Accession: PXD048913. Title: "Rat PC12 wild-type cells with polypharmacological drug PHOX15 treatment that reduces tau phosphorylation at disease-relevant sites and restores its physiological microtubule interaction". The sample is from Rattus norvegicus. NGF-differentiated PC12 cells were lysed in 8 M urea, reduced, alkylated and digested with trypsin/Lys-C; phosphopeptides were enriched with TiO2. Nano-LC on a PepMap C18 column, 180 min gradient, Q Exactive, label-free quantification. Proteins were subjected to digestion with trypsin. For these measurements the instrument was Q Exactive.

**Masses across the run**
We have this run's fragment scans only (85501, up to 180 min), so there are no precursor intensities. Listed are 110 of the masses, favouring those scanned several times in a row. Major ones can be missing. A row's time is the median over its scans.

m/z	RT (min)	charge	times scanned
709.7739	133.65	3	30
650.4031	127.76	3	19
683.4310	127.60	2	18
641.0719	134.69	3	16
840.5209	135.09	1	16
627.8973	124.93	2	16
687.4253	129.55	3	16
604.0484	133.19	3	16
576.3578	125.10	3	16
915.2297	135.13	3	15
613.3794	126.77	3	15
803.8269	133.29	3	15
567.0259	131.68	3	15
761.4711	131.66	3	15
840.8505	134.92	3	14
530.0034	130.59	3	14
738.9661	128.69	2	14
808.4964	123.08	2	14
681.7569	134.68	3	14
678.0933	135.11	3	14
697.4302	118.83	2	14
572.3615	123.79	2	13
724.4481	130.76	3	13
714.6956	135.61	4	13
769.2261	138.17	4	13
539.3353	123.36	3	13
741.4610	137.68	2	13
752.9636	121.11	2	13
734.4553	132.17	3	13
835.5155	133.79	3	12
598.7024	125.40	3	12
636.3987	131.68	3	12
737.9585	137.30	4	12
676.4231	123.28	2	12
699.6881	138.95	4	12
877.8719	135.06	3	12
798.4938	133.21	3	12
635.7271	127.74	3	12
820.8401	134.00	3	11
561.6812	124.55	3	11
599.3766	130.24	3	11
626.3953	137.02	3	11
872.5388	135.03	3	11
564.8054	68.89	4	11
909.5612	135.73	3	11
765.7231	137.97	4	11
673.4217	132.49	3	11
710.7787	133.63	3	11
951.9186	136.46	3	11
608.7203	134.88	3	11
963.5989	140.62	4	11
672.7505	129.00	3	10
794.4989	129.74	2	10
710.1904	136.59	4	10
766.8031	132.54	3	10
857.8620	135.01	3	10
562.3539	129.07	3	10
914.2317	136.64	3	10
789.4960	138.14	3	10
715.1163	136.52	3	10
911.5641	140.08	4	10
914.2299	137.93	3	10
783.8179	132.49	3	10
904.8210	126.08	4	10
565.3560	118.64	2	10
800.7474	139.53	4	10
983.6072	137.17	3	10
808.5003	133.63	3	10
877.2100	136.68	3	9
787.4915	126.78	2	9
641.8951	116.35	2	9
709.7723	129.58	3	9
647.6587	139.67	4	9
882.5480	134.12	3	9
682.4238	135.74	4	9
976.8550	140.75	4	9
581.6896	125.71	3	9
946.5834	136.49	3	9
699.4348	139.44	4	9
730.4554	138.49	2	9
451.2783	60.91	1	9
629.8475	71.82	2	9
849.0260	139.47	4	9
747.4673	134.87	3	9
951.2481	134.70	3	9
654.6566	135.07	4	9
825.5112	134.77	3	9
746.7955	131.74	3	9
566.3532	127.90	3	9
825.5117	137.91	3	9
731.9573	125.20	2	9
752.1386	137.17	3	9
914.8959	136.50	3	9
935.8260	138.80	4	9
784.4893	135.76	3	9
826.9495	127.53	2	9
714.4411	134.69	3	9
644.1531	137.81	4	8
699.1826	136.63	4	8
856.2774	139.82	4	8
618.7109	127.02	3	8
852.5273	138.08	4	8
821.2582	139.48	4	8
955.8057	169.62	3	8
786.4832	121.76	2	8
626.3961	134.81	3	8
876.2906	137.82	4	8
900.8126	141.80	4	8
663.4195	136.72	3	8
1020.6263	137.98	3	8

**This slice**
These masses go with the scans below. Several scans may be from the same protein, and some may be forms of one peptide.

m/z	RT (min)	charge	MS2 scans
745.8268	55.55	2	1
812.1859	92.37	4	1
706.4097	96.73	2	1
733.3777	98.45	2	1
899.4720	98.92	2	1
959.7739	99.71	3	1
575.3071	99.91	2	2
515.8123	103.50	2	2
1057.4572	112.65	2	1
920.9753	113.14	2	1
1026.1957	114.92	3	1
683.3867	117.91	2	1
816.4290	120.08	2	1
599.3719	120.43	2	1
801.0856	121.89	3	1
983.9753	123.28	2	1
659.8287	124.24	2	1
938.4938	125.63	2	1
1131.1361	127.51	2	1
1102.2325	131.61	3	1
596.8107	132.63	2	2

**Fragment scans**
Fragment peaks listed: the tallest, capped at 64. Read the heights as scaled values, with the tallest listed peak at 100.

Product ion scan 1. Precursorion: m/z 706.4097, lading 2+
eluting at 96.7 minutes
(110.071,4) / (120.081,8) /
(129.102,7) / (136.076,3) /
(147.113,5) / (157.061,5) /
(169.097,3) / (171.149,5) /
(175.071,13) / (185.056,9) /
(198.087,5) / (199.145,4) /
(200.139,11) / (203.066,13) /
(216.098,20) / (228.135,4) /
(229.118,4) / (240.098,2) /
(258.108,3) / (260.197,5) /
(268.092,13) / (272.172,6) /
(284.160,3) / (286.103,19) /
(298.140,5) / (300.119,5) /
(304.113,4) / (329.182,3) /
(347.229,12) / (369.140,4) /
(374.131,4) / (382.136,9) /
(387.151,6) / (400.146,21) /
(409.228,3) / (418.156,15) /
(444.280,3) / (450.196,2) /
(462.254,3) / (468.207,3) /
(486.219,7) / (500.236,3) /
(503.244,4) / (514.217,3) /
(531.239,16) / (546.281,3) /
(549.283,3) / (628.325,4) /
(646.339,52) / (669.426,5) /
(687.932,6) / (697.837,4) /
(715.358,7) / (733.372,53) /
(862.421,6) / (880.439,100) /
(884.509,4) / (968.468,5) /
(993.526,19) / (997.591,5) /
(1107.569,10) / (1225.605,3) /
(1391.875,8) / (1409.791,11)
Best hit: LDSVISQPQLALK (90%)
Source protein: Zinc finger, DBF-type containing 2 (Zdbf2, D4A582)
Identified fragments: 129.102 (y1-H2O+); 147.113 (y1+); 669.426 (y6+); 260.197 (y2+); 298.140 (b3-H2O+); 997.591 (y9+); 884.509 (y8+); 229.118 (b2+)
Likely interfering peptide: DSTNIFSPSDSLK, 2+, precursor 705.84. Ions: 203.066 (b2+); 304.113 (b3+); 347.229 (y3+); 418.156 (b4+); 462.254 (y4+); 531.239 (b5+); 549.283 (y5+); 646.339 (y6+); 733.372 (y7+); 880.439 (y8+); 993.526 (y9+); 1107.569 (y10+)

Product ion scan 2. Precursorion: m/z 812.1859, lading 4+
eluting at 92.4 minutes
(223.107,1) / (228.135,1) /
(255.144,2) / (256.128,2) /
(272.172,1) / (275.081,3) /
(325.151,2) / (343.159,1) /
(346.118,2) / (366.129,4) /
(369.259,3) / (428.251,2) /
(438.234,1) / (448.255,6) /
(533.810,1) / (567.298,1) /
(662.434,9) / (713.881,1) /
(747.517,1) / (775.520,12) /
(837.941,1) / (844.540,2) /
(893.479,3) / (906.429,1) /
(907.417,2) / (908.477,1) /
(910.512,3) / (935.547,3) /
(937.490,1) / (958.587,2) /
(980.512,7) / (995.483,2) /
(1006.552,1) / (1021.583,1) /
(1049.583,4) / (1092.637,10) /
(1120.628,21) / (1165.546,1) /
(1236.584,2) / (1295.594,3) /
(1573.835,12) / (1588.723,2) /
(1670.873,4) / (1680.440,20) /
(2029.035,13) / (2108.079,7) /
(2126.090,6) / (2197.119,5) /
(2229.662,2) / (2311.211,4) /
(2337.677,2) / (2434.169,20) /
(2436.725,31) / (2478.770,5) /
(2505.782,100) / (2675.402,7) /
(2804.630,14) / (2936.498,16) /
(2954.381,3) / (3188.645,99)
Best hit: LVRPPVIC(+57.02)NAPASSLPSGSFERPVAANSVPR (90%)
Source protein: Zinc finger, DBF-type containing 2 (Zdbf2, D4A582)
Identified fragments: 1120.628 (b10+); 2029.035 (y20+); 775.520 (b7+); 1573.835 (y15+); 1092.637 (a10+); 662.434 (b6+); 2108.079 (y21-H2O+); 2126.090 (y21+); 2197.119 (y22+); 1049.583 (b9+); 2311.211 (y23+); 1670.873 (y16+); 369.259 (b3+); 893.479 (y9-NH3+); 910.512 (y9+); 935.547 (b8+); 256.128 (int PAS); 346.118 (int C(+57.02)NA); 255.144 (y2-NH3+); 533.810 (y10++); 272.172 (y2+); 343.159 (int PASS); 567.298 (int PPVIC(+57.02))

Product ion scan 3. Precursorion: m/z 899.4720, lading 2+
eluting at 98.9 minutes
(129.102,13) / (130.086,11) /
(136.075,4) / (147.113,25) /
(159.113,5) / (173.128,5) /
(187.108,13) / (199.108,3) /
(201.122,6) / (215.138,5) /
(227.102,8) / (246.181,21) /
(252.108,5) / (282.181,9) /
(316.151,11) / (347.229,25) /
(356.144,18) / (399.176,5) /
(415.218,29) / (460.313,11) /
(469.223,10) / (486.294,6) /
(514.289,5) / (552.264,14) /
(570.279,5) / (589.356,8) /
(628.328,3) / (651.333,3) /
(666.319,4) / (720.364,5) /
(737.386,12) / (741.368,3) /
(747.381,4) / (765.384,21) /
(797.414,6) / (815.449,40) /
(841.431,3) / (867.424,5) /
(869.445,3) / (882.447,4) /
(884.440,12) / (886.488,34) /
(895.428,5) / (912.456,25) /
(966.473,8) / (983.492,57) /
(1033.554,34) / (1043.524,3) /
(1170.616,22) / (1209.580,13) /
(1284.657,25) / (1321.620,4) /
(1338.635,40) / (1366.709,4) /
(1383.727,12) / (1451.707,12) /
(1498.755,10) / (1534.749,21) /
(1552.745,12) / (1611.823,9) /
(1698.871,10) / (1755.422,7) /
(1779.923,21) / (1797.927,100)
Best hit: VSLDVNHFAPEELTVK (99%)
Source protein: Heat shock protein beta-1 (Hspb1, P42930)
Identified fragments: 1797.927 (prec+); 983.492 (b9+); 1338.635 (b12+); 815.449 (y7+); 886.488 (y8+); 1033.554 (y9+); 415.218 (b4+); 347.229 (y3+); 1284.657 (y11+); 147.113 (y1+); 912.456 (b8+); 1170.616 (y10+); 1534.749 (b14-H2O+); 765.384 (b7+); 246.181 (y2+); 356.144 (int PEE); 129.102 (y1-H2O+); 1209.580 (b11+); 187.108 (b2+); 1451.707 (b13+); 1383.727 (y12+); 460.313 (y4+); 130.086 (y1-NH3+); 316.151 (int SLD); 1698.871 (y15+); 1498.755 (y13+); 282.181 (b3-H2O+); 1611.823 (y14+); 227.102 (int PE); 966.473 (b9-NH3+); 589.356 (y5+); 797.414 (y14-H2O++); 486.294 (a5+); 201.122 (int SL); 215.138 (int LT); 895.428 (b8-NH3+); 159.113 (a2+); 399.176 (int NHF); 173.128 (int SL-CO); 570.279 (int PEELT); 252.108 (int NH); 514.289 (b5+); 1366.709 (y12-NH3+); 747.381 (b7-H2O+); 199.108 (int PE-CO); 841.431 (y15-NH3++); 628.328 (b6+); 741.368 (y13-NH3++)

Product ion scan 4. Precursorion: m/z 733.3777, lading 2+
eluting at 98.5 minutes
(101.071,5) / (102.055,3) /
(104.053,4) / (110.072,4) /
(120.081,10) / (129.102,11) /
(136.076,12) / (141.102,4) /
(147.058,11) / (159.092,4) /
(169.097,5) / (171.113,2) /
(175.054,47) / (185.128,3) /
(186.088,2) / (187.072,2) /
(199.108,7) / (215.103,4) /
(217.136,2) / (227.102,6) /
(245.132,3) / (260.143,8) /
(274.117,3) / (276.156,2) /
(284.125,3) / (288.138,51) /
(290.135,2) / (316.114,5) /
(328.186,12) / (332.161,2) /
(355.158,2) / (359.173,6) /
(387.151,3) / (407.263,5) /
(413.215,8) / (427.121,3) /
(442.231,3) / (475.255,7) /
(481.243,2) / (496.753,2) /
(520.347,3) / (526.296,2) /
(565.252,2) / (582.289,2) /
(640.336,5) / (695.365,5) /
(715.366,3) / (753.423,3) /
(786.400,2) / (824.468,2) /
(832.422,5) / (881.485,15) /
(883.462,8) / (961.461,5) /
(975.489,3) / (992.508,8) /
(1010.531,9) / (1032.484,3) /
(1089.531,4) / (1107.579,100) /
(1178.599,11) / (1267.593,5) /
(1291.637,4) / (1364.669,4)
Best hit: (+43.01)-MLAPEGALNIHEK (85%)
Source protein: Phosphatidylinositol transfer protein alpha isoform (Pitpna, P16446)
Identified fragments: 1107.579 (y10+); 288.138 (b2+); 175.054 (b1+); 881.485 (y8+); 129.102 (y1-H2O+); 147.058 (a1+); 1178.599 (y11+); 1010.531 (y9+); 260.143 (a2+); 992.508 (y9-H2O+); 413.215 (y3+); 199.108 (int PE-CO); 359.173 (b3+); 227.102 (int PE); 169.097 (int AP); 640.336 (y5+); 104.053 (immonium M); 110.072 (immonium H); 141.102 (int AP-CO); 102.055 (immonium E); 185.128 (int LA); 284.125 (int PEG); 753.423 (y6+); 526.296 (y4+); 276.156 (y2+); 187.072 (int EG); 496.753 (y9-H2O++); 824.468 (y7+); 582.289 (int PEGALN)

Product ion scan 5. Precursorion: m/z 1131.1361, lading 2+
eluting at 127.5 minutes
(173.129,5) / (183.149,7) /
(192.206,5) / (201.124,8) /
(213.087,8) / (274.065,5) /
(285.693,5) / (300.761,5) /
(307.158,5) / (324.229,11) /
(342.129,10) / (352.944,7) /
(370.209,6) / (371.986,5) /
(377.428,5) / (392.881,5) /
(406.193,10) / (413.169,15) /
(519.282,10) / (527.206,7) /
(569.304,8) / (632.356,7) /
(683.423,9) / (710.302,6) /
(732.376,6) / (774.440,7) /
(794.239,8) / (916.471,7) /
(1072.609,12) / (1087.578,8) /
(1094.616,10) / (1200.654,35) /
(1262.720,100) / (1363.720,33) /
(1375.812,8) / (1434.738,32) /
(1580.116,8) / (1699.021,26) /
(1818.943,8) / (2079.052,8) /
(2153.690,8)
Best hit: EFQASPLLLPAPSQVPQLLGR (90%)
Source protein: Coiled-coil domain-containing protein 22 (Ccdc22, P86182)
Identified fragments: 1262.720 (y12+); 1699.021 (y16+); 324.229 (int PLL); 1094.616 (y10+); 683.423 (y6+); 1375.812 (y13+)
Likely interfering peptide: SINPDEAVAYGAAVQAAILSGDK, 2+, precursor 1130.57. Ions: 201.124 (b2+); 406.193 (y4+); 632.356 (y6+); 774.440 (y8+); 1200.654 (y13+); 1363.720 (y14+)

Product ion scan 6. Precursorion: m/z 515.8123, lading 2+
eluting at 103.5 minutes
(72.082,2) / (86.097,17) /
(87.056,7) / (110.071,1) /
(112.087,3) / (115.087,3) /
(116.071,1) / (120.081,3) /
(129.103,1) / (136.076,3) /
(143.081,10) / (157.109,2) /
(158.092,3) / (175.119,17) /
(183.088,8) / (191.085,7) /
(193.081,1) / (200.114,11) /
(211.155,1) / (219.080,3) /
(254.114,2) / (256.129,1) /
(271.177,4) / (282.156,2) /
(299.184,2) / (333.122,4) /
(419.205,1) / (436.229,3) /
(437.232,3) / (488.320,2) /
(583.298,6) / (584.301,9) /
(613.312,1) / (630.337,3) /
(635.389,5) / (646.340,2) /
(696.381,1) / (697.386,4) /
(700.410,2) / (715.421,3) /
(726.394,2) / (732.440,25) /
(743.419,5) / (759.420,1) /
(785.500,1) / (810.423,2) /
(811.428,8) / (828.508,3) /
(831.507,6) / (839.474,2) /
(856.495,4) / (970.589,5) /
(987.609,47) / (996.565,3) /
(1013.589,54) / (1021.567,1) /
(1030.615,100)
Best hit: (+43.01)-RVPFSLLR (85%)
Source protein: Heat shock protein beta-1 (Hspb1, P42930)
Identified fragments: 1030.615 (prec+); 732.440 (y6+); 175.119 (y1+); 86.097 (immonium L/I); 200.114 (b1+); 831.507 (y7+); 743.419 (b6+); 635.389 (y5+); 856.495 (b7+); 271.177 (y2-NH3+); 158.092 (y1-NH3+); 715.421 (y6-NH3+); 828.508 (a7+); 120.081 (immonium F); 112.087 (immonium R-NH3); 630.337 (b5+); 282.156 (b2-NH3+); 72.082 (immonium V); 488.320 (y4+); 157.109 (y1-H2O+); 839.474 (b7-NH3+); 299.184 (b2+); 726.394 (b6-NH3+); 613.312 (b5-NH3+)

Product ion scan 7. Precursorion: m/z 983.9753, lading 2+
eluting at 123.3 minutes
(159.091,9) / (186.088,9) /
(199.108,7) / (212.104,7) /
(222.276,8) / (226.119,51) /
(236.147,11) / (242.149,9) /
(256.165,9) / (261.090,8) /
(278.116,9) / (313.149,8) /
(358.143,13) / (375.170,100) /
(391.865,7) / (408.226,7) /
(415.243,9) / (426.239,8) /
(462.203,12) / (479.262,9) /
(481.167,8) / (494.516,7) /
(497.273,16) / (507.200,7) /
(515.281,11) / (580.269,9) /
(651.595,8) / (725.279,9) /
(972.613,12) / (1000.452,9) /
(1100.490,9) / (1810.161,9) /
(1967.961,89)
Best hit: AALSATIFSEGQTLDSPQM (90%)
Source protein: Methylthioribose-1-phosphate isomerase (Mri1, Q5HZE4)
Identified fragments: 375.170 (y3+); 497.273 (b6-H2O+); 358.143 (y3-NH3+); 462.203 (y4+); 515.281 (b6+); 278.116 (y2+); 256.165 (b3+); 313.149 (int SPQ); 261.090 (y2-NH3+)

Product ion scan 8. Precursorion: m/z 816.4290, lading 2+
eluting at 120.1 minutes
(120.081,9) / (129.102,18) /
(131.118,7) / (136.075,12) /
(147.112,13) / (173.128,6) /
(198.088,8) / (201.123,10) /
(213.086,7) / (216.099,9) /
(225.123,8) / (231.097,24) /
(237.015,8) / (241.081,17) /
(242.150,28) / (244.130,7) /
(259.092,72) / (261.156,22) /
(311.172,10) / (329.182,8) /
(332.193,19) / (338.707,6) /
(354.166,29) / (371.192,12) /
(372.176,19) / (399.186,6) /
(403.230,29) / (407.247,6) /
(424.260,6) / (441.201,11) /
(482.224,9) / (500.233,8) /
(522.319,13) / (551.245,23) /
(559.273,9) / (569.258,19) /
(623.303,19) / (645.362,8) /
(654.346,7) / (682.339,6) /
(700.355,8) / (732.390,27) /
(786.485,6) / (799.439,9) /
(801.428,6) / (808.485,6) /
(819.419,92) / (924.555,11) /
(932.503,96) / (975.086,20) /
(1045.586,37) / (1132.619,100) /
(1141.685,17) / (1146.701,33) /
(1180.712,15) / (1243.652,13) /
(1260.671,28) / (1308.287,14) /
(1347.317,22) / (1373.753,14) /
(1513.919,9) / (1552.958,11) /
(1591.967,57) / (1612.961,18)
Best hit: EELQSLISSLEAANK (99%)
Source protein: COMM domain containing 8 (Commd8, B0K015)
Identified fragments: 1132.619 (y11+); 932.503 (y9+); 819.419 (y8+); 259.092 (b2+); 1045.586 (y10+); 403.230 (y4+); 354.166 (b3-H2O+); 1260.671 (y12+); 242.150 (int LQ); 732.390 (y7+); 231.097 (a2+); 261.156 (y2+); 372.176 (b3+); 332.193 (y3+); 569.258 (b5-H2O+); 129.102 (y1-H2O+); 241.081 (b2-H2O+); 1373.753 (y13+); 1243.652 (y12-NH3+); 147.112 (y1+); 371.192 (int ELQ); 201.123 (int SL); 311.172 (int LQS-H2O); 482.224 (b4-H2O+); 216.099 (int QS); 329.182 (int LQS); 645.362 (y6+); 500.233 (b4+); 700.355 (b6+); 198.088 (int QS-H2O); 244.130 (y2-NH3+); 682.339 (b6-H2O+); 173.128 (int SL-CO)

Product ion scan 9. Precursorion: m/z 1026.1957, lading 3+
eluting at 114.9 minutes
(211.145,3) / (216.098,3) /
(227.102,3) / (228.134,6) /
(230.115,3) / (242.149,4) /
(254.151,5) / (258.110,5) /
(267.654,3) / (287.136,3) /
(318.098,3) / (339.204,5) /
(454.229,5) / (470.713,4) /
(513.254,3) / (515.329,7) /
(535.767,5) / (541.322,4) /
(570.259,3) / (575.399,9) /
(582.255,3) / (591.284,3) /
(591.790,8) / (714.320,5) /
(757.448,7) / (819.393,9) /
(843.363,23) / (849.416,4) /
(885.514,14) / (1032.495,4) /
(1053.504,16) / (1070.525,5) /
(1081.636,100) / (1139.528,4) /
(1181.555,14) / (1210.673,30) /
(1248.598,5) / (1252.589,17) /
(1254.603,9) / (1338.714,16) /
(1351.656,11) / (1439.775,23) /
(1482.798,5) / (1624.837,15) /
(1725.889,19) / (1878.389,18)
Best hit: INFHSDEPLQAVTNATQEPVQEINLLR (99%)
Source protein: Zinc finger, DBF-type containing 2 (Zdbf2, D4A582)
Identified fragments: 1081.636 (y9+); 1210.673 (y10+); 843.363 (b7+); 1439.775 (y12+); 1725.889 (y15+); 1252.589 (b11+); 1053.504 (b9+); 1338.714 (y11+); 1624.837 (y14+); 885.514 (y7+); 1181.555 (b10+); 1351.656 (b12+); 819.393 (b15++); 757.448 (y6+); 515.329 (y4+); 228.134 (b2+); 258.110 (int QE); 714.320 (b6+); 454.229 (int QEPV); 339.204 (int PLQ); 470.713 (b8++); 541.322 (y9++); 242.149 (int LQ); 287.136 (int TNA); 591.284 (b10++); 230.115 (int TQ); 216.098 (int TN); 227.102 (int EP); 211.145 (int PL)

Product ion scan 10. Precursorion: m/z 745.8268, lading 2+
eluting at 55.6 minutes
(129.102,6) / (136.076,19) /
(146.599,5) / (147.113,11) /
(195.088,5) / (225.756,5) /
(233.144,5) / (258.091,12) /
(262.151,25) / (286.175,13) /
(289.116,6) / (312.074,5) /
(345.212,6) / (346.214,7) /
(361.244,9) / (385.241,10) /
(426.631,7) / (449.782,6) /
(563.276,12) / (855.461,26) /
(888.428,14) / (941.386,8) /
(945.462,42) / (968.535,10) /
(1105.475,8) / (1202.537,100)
Best hit: SSNPC(+57.02)GPEVSVDSR (90%)
Source protein: Zinc finger, DBF-type containing 2 (Zdbf2, D4A582)
Identified fragments: 1202.537 (y11+); 945.462 (y9+); 262.151 (y2+); 888.428 (y8+); 286.175 (int VSV); 563.276 (y5+); 258.091 (int PC(+57.02)); 1105.475 (y10+); 289.116 (b3+)

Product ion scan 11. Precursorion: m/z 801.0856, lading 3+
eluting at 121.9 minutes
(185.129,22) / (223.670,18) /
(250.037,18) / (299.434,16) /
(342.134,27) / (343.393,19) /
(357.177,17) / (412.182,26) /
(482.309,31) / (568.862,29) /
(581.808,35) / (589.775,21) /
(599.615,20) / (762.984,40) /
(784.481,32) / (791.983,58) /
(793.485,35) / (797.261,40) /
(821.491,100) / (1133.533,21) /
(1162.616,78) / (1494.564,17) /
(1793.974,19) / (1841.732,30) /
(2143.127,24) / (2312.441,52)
Best hit: GAPAQDPVFTALAPEDPLEPLPR (60%)
Source protein: UPF0449 protein C19orf25 homolog (Q6AY72), if the peptide is right
Identified fragments: 821.491 (y7+); 1162.616 (y10+); 581.808 (y10++); 482.309 (y4+); 412.182 (int PAQD)

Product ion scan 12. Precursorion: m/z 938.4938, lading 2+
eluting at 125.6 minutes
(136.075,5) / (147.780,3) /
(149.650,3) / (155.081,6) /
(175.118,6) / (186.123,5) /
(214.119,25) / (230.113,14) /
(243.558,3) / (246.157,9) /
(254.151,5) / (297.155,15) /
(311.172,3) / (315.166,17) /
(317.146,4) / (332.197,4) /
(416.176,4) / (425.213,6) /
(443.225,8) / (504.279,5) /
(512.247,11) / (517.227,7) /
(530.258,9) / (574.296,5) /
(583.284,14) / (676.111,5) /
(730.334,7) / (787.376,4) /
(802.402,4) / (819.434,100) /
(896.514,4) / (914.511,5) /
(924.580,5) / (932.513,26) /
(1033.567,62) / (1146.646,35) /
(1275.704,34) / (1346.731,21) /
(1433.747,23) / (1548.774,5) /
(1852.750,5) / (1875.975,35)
Best hit: (+43.01)-AVTQSAEITIPVTFEAR (85%)
Source protein: Heat shock protein beta-1 (Hspb1, P42930)
Identified fragments: 819.434 (y7+); 1033.567 (y9+); 1875.975 (prec+); 1146.646 (y10+); 1275.704 (y11+); 932.513 (y8+); 214.119 (b2+); 1433.747 (y13+); 1346.731 (y12+); 315.166 (b3+); 297.155 (b3-H2O+); 583.284 (b6-H2O+); 230.113 (int TQ); 512.247 (b5-H2O+); 246.157 (y2+); 530.258 (b5+); 443.225 (b4+); 730.334 (b7+); 425.213 (b4-H2O+); 175.118 (y1+); 914.511 (y8-H2O+); 186.123 (a2+); 802.402 (y7-NH3+); 416.176 (int QSAE); 317.146 (int TQS)

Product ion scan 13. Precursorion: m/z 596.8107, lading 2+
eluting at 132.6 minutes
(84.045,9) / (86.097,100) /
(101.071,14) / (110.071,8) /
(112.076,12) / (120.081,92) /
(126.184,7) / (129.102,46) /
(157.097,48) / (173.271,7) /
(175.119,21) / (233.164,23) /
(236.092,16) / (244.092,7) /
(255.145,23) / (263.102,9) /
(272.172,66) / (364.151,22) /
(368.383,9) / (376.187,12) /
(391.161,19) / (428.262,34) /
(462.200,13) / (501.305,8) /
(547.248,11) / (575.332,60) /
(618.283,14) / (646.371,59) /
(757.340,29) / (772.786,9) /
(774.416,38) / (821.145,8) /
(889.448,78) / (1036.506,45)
Best hit: (+43.01)-LFDQAFGVPR (90%)
Source protein: Heat shock protein beta-1 (Hspb1, P42930)
Identified fragments: 86.097 (immonium L/I); 120.081 (immonium F); 889.448 (y8+); 272.172 (y2+); 575.332 (y5+); 646.371 (y6+); 157.097 (b1+); 129.102 (a1+); 1036.506 (y9+); 774.416 (y7+); 428.262 (y4+); 255.145 (y2-NH3+); 175.119 (y1+); 391.161 (int FDQ); 101.071 (immonium Q); 618.283 (b5+); 462.200 (int FDQA); 547.248 (b4+); 263.102 (int FD); 84.045 (immonium Q-NH3); 244.092 (int DQ)

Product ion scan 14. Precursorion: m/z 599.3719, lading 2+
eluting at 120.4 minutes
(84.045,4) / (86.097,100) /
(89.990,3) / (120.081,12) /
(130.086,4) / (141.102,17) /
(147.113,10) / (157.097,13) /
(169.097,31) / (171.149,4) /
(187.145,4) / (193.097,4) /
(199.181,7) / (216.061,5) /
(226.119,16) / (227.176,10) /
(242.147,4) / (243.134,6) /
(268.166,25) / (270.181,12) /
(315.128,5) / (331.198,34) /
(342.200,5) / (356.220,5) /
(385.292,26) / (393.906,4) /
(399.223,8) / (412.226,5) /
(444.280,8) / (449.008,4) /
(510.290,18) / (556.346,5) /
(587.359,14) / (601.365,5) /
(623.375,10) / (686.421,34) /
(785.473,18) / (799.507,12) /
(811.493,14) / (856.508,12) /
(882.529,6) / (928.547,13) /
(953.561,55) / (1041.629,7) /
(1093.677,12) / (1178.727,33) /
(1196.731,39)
Best hit: (+43.01)-ILEIVGNIRK (90%)
Source protein: Coiled-coil domain-containing protein 22 (Ccdc22, P86182)
Identified fragments: 86.097 (immonium L/I); 686.421 (y6+); 587.359 (y5+); 157.097 (b1+); 928.547 (y8+); 270.181 (b2+); 799.507 (y7+); 147.113 (y1+); 399.223 (b3+); 1041.629 (y9+); 342.200 (int EIV); 84.045 (immonium E-H2O); 130.086 (y1-NH3+)

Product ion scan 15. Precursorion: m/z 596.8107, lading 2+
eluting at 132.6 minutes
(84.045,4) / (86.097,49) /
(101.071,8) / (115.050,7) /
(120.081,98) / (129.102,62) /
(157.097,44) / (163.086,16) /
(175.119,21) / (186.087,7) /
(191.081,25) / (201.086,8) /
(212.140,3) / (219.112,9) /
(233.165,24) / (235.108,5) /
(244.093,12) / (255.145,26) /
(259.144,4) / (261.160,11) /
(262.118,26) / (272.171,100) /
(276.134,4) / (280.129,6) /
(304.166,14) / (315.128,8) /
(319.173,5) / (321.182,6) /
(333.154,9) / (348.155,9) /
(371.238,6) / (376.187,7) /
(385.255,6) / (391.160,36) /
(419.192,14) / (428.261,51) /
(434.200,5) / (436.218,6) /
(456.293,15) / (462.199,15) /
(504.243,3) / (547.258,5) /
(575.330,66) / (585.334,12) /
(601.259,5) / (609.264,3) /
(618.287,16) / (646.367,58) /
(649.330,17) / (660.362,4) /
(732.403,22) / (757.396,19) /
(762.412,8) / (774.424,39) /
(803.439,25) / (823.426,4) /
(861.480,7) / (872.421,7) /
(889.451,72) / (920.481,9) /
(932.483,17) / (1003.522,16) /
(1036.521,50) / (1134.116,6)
The same precursor as scan 13 and at about the same time. Recurring here: that scan's y1+, y2+, y4+, y5+, y6+, y7+, y8+ and y9+.
Best hit: (+43.01)-LFDQAFGVPR (90%)
Source protein: Heat shock protein beta-1 (Hspb1, P42930)
Identified fragments: 272.171 (y2+); 120.081 (immonium F); 889.451 (y8+); 575.330 (y5+); 129.102 (a1+); 646.367 (y6+); 428.261 (y4+); 1036.521 (y9+); 86.097 (immonium L/I); 157.097 (b1+); 774.424 (y7+); 391.160 (int FDQ); 255.145 (y2-NH3+); 175.119 (y1+); 757.396 (y7-NH3+); 618.287 (b5+); 462.199 (int FDQA); 419.192 (b3+); 304.166 (b2+); 244.093 (int DQ); 219.112 (int AF); 101.071 (immonium Q); 315.128 (int DQA); 872.421 (y8-NH3+); 371.238 (y3+); 601.259 (b5-NH3+); 84.045 (immonium Q-NH3); 276.134 (int AFG)

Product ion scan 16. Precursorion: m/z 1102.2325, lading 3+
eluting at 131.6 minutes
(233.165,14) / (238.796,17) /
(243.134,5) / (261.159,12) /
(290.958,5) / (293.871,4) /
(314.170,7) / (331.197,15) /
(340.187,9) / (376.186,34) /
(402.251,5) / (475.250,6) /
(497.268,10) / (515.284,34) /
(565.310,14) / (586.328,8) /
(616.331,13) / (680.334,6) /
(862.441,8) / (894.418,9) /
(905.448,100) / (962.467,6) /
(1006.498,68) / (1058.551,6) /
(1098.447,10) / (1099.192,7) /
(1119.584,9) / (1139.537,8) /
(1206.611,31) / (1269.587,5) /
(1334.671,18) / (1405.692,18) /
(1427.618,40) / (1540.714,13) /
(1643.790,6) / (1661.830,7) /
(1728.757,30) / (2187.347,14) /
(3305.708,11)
Best hit: LEAFTQATPVPLEFVQQAQSLTPQDYNLR (99%)
Source protein: Protein PRRC1 (Prrc1, Q3T1I4)
Identified fragments: 905.448 (y7+); 1006.498 (y8+); 1206.611 (y10+); 1405.692 (y12+); 1334.671 (y11+); 565.310 (y4+); 340.187 (int PLE); 1119.584 (y9+); 586.328 (int PLEFV); 862.441 (b8+); 314.170 (b3+); 1661.830 (y14+); 1058.551 (b10+); 1643.790 (y14-H2O+); 680.334 (y5+); 402.251 (y3+); 243.134 (b2+)
Likely interfering peptide: FIDVSTLC(+57.02)EMLDYTPSPSK, 2+, precursor 1102.02. Ions: 261.159 (b2+); 331.197 (y3+); 376.186 (b3+); 515.284 (y5+); 616.331 (y6+); 894.418 (y8+); 1427.618 (y12+)

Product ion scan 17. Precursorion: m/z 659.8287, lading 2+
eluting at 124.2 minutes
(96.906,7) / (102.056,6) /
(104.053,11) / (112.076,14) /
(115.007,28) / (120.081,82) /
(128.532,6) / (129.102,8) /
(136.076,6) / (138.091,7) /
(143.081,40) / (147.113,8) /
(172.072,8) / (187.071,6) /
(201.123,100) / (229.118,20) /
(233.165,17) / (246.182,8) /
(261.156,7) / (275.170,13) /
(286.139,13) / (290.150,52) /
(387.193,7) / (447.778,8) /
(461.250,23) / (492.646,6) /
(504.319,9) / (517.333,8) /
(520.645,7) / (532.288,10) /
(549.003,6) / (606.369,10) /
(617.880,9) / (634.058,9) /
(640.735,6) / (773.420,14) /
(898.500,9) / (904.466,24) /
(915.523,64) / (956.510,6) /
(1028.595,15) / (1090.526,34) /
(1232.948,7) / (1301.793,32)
Best hit: DLGEMLQAWGAK (99%)
Source protein: Coiled-coil domain-containing protein 22 (Ccdc22, P86182)
Identified fragments: 201.123 (a2+); 1090.526 (y10+); 904.466 (y8+); 461.250 (y4+); 229.118 (b2+); 773.420 (y7+); 275.170 (y3+); 286.139 (b3+); 104.053 (immonium M); 532.288 (y5+); 147.113 (y1+); 129.102 (y1-H2O+); 102.056 (immonium E)

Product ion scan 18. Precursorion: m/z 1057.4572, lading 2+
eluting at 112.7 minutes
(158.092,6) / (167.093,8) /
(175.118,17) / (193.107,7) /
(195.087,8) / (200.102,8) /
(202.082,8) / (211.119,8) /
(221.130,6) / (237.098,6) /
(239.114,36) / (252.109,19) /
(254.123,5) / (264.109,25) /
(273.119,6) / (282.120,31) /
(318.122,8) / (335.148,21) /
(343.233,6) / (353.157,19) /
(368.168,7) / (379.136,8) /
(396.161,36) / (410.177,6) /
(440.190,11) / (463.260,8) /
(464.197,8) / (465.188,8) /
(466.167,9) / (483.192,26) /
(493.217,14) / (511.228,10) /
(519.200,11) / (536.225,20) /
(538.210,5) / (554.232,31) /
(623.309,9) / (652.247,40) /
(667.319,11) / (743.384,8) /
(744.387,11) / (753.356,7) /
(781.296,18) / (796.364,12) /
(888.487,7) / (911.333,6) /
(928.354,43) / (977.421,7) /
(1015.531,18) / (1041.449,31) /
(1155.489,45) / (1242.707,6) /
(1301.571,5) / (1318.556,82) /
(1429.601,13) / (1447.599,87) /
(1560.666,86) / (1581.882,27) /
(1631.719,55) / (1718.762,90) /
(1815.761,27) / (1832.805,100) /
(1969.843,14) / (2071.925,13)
Best hit: (+43.01)-THNSALEYNIFEGMEC(+57.02)R (90%)
Source protein: Dihydropyrimidinase-related protein 2 (Dpysl2, P47942)
Identified fragments: 1832.805 (y15+); 1718.762 (y14+); 1447.599 (y11+); 1560.666 (y12+); 1318.556 (y10+); 1631.719 (y13+); 1155.489 (y9+); 928.354 (y7+); 652.247 (y5+); 396.161 (b3+); 554.232 (b5+); 282.120 (b2+); 1041.449 (y8+); 1815.761 (y15-NH3+); 483.192 (b4+); 264.109 (b2-H2O+); 335.148 (y2+); 536.225 (b5-H2O+); 252.109 (int HN); 781.296 (y6+); 175.118 (y1+); 1969.843 (y16+); 1429.601 (y11-H2O+); 796.364 (b7+); 667.319 (b6+); 466.167 (b4-NH3+); 465.188 (b4-H2O+); 464.197 (y3+); 318.122 (y2-NH3+); 379.136 (b3-NH3+); 202.082 (int NS); 368.168 (a3+); 158.092 (y1-NH3+); 410.177 (int HNSA); 911.333 (y7-NH3+); 273.119 (int NSA); 254.123 (a2+)

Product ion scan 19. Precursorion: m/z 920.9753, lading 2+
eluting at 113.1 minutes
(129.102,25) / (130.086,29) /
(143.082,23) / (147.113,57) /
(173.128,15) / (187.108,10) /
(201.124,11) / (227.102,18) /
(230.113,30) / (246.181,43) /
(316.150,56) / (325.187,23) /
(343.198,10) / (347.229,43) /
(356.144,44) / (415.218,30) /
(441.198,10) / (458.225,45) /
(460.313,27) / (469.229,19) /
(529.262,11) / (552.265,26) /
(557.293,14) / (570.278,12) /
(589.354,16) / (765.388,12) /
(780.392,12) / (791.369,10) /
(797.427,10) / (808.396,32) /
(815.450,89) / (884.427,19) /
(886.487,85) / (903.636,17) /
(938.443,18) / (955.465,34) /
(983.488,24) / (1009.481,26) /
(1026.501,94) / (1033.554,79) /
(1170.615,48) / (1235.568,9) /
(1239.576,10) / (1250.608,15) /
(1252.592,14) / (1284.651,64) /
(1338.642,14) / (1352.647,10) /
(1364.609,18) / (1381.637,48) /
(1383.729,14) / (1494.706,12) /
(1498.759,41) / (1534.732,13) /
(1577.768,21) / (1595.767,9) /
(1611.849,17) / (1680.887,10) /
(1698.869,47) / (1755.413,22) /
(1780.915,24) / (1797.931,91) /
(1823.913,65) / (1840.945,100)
Relative to scan 3, the neutral mass is about 43.01 Da heavier. Recurring here: scan 3's y8+, y9+, y10+, y11+, y12+, y13+, y14+ and y15+. Moved by the same mass: scan 3's b2+ to 230.113, b4+ to 458.225, b5+ to 557.293, b7+ to 808.396, b8+ to 955.465.
Best hit: (+43.01)-VSLDVNHFAPEELTVK (70%)
Source protein: Heat shock protein beta-1 (Hspb1, P42930), if the peptide is right
Identified fragments: 1840.945 (prec+); 1026.501 (b9+); 815.450 (y7+); 886.487 (y8+); 1033.554 (y9+); 1284.651 (y11+); 147.113 (y1+); 316.150 (int SLD); 1381.637 (b12+); 1170.615 (y10+); 1698.869 (y15+); 458.225 (b4+); 356.144 (int PEE); 246.181 (y2+); 347.229 (y3+); 1498.759 (y13+); 955.465 (b8+); 808.396 (b7+); 415.218 (int SLDV); 230.113 (b2+); 130.086 (y1-NH3+); 460.313 (y4+); 1009.481 (b9-NH3+); 129.102 (y1-H2O+); 143.082 (b1+); 325.187 (b3-H2O+); 1577.768 (b14-H2O+); 469.229 (b8-H2O++); 227.102 (int PE); 938.443 (b8-NH3+); 1364.609 (b12-NH3+); 1611.849 (y14+); 589.354 (y5+); 173.128 (int SL-CO); 1252.592 (b11+); 557.293 (b5+); 1383.729 (y12+); 570.278 (int PEELT); 201.124 (int SL); 791.369 (b7-NH3+); 343.198 (b3+); 1235.568 (b11-NH3+); 1595.767 (b14+)

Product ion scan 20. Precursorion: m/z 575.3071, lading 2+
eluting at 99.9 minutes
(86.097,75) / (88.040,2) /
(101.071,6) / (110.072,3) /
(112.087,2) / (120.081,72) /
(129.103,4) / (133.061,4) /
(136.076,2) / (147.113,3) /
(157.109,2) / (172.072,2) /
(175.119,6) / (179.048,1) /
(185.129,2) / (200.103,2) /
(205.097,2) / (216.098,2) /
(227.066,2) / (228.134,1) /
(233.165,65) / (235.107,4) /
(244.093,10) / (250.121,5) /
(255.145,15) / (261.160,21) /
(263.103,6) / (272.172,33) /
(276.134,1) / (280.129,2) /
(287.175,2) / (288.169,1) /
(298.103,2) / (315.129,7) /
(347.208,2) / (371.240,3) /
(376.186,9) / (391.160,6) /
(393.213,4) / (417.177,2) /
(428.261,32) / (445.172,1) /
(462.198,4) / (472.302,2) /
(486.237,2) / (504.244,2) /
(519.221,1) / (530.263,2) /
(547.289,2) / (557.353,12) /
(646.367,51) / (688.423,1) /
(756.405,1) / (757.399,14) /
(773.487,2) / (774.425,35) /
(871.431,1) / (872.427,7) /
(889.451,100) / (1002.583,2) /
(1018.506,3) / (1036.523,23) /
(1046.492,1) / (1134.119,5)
Compared with scan 13, this peptide measures about 43.01 Da lighter. Recurring here: scan 13's y1+, y2+, y4+, y6+, y7+, y8+ and y9+. Moved by the same mass: scan 13's b4+ to 504.244.
Best hit: LFDQAFGVPR (99%)
Source protein: Heat shock protein beta-1 (Hspb1, P42930)
Identified fragments: 889.451 (y8+); 86.097 (immonium L/I); 120.081 (immonium F); 233.165 (a2+); 646.367 (y6+); 774.425 (y7+); 272.172 (y2+); 428.261 (y4+); 1036.523 (y9+); 261.160 (b2+); 255.145 (y2-NH3+); 757.399 (y7-NH3+); 244.093 (int DQ); 376.186 (b3+); 872.427 (y8-NH3+); 315.129 (int DQA); 101.071 (immonium Q); 391.160 (int FDQ); 175.119 (y1+); 263.103 (int FD); 235.107 (int FD-CO); 462.198 (int FDQA); 371.240 (y3+); 1018.506 (y9-H2O+); 200.103 (int QA); 216.098 (int DQ-CO); 88.040 (immonium D); 504.244 (b4+); 205.097 (int FG); 112.087 (immonium R-NH3); 486.237 (b4-H2O+); 157.109 (y1-H2O+); 288.169 (y5++); 276.134 (int AFG)

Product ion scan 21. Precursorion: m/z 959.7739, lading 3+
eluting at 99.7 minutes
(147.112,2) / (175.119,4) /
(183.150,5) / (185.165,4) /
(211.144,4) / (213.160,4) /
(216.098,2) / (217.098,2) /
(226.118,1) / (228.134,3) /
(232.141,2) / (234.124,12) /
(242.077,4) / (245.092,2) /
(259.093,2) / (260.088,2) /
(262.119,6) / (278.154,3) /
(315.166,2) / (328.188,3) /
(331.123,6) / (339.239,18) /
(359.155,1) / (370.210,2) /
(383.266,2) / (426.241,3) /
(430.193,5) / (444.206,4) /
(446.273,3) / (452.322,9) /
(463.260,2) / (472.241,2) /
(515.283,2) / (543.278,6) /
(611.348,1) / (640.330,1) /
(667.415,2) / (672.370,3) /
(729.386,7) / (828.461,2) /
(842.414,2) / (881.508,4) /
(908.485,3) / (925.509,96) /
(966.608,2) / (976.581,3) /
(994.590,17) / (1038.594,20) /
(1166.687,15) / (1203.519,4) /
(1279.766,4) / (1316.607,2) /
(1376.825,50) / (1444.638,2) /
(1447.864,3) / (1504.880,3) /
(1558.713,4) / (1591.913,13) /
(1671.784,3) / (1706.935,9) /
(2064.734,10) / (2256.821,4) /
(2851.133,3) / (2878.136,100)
Best hit: NFSEEETLQQLNQLNSC(+57.02)HQEAVMK (90%)
Source protein: COMM domain containing 8 (Commd8, B0K015)
Identified fragments: 234.124 (a2+); 262.119 (b2+); 1203.519 (y10+); 1558.713 (y13+); 278.154 (y2+); 1671.784 (y14+); 1316.607 (y11+); 245.092 (b2-NH3+); 147.112 (y1+); 842.414 (y7+)
Likely interfering peptide: VLDSGAPIKIPVGPETLGR, 2+, precursor 960.05. Ions: 175.119 (y1+); 213.160 (b2+); 232.141 (y2+); 328.188 (b3+); 446.273 (y4+); 472.241 (b5+); 543.278 (b6+); 640.330 (b7+); 672.370 (y6+); 729.386 (y7+); 828.461 (y8+); 881.508 (b9+); 925.509 (y9+); 994.590 (b10+); 1038.594 (y10+); 1166.687 (y11+); 1279.766 (y12+); 1376.825 (y13+); 1447.864 (y14+); 1504.880 (y15+); 1591.913 (y16+); 1706.935 (y17+)

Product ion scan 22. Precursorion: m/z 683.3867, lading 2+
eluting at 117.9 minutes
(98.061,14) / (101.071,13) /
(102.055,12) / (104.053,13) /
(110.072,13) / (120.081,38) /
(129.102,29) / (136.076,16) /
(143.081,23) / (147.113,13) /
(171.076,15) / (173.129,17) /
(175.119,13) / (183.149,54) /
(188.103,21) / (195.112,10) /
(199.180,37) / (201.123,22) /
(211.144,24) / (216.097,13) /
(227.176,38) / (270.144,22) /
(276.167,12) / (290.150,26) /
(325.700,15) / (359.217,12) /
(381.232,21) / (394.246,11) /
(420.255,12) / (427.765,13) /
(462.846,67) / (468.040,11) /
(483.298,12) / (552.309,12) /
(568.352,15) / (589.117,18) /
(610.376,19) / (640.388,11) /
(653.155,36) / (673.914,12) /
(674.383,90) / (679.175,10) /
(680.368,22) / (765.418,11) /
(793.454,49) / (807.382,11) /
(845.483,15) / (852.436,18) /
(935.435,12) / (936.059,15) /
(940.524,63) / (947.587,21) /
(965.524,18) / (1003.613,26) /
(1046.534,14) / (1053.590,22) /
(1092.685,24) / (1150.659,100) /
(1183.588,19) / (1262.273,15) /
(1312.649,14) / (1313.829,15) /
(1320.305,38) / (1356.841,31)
Best hit: NTPLFLQYLTR (90%)
Source protein: Cytosolic endo-beta-N-acetylglucosaminidase (Engase, A6HL61)
Identified fragments: 1150.659 (y9+); 674.383 (prec-H2O++); 940.524 (y7+); 793.454 (y6+); 120.081 (immonium F); 1053.590 (y8+); 680.368 (y5+); 188.103 (a2+); 136.076 (immonium Y); 175.119 (y1+); 101.071 (immonium Q); 216.097 (b2+); 552.309 (y4+); 276.167 (y2+)

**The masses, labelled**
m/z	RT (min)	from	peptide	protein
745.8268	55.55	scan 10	SSNPC(+57.02)GPEVSVDSR	Zdbf2
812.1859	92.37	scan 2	LVRPPVIC(+57.02)NAPASSLPSGSFERPVAANSVPR	Zdbf2
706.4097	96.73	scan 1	LDSVISQPQLALK	Zdbf2
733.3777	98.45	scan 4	(+43.01)-MLAPEGALNIHEK	Pitpna
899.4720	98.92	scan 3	VSLDVNHFAPEELTVK	Hspb1
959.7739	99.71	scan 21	NFSEEETLQQLNQLNSC(+57.02)HQEAVMK	Commd8
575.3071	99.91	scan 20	LFDQAFGVPR	Hspb1
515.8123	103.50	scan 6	(+43.01)-RVPFSLLR	Hspb1
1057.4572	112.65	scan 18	(+43.01)-THNSALEYNIFEGMEC(+57.02)R	Dpysl2
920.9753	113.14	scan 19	(+43.01)-VSLDVNHFAPEELTVK (uncertain)	Hspb1, if the peptide is right
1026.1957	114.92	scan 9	INFHSDEPLQAVTNATQEPVQEINLLR	Zdbf2
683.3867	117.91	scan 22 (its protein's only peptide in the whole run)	NTPLFLQYLTR	Engase (rests on one peptide)
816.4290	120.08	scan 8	EELQSLISSLEAANK	Commd8
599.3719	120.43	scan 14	(+43.01)-ILEIVGNIRK	Ccdc22
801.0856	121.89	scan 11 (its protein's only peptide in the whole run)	GAPAQDPVFTALAPEDPLEPLPR (uncertain)	UPF0449 protein C19orf25 homolog (Q6AY72), if the peptide is right (rests on one peptide)
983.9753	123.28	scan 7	AALSATIFSEGQTLDSPQM	Mri1
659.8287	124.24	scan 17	DLGEMLQAWGAK	Ccdc22
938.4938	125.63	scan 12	(+43.01)-AVTQSAEITIPVTFEAR	Hspb1
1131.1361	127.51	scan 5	EFQASPLLLPAPSQVPQLLGR	Ccdc22
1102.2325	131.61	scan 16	LEAFTQATPVPLEFVQQAQSLTPQDYNLR	Prrc1
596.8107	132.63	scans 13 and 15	(+43.01)-LFDQAFGVPR	Hspb1

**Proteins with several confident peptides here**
- Scans 1, 2, 9 and 10: 4 peptides of Zinc finger, DBF-type containing 2 (Zdbf2, D4A582). These scans cover residues 180-210, 1072-1084, 1311-1337 and 1383-1396 of its 2376 residues.
- Scans 3, 6, 12, 13, 15 and 20: 4 peptides of Heat shock protein beta-1 (Hspb1, P42930). These scans cover residues 5-12, 29-38, 101-116 and 176-192 of its 206 residues. Scan 19 may belong here too.
- Scans 5, 14 and 17: 3 peptides of Coiled-coil domain-containing protein 22 (Ccdc22, P86182). These scans cover residues 182-202, 271-282 and 497-506 of its 627 residues.
- Scans 8 and 21: 2 peptides of COMM domain containing 8 (Commd8, B0K015). These scans cover residues 79-102 and 173-187 of its 193 residues.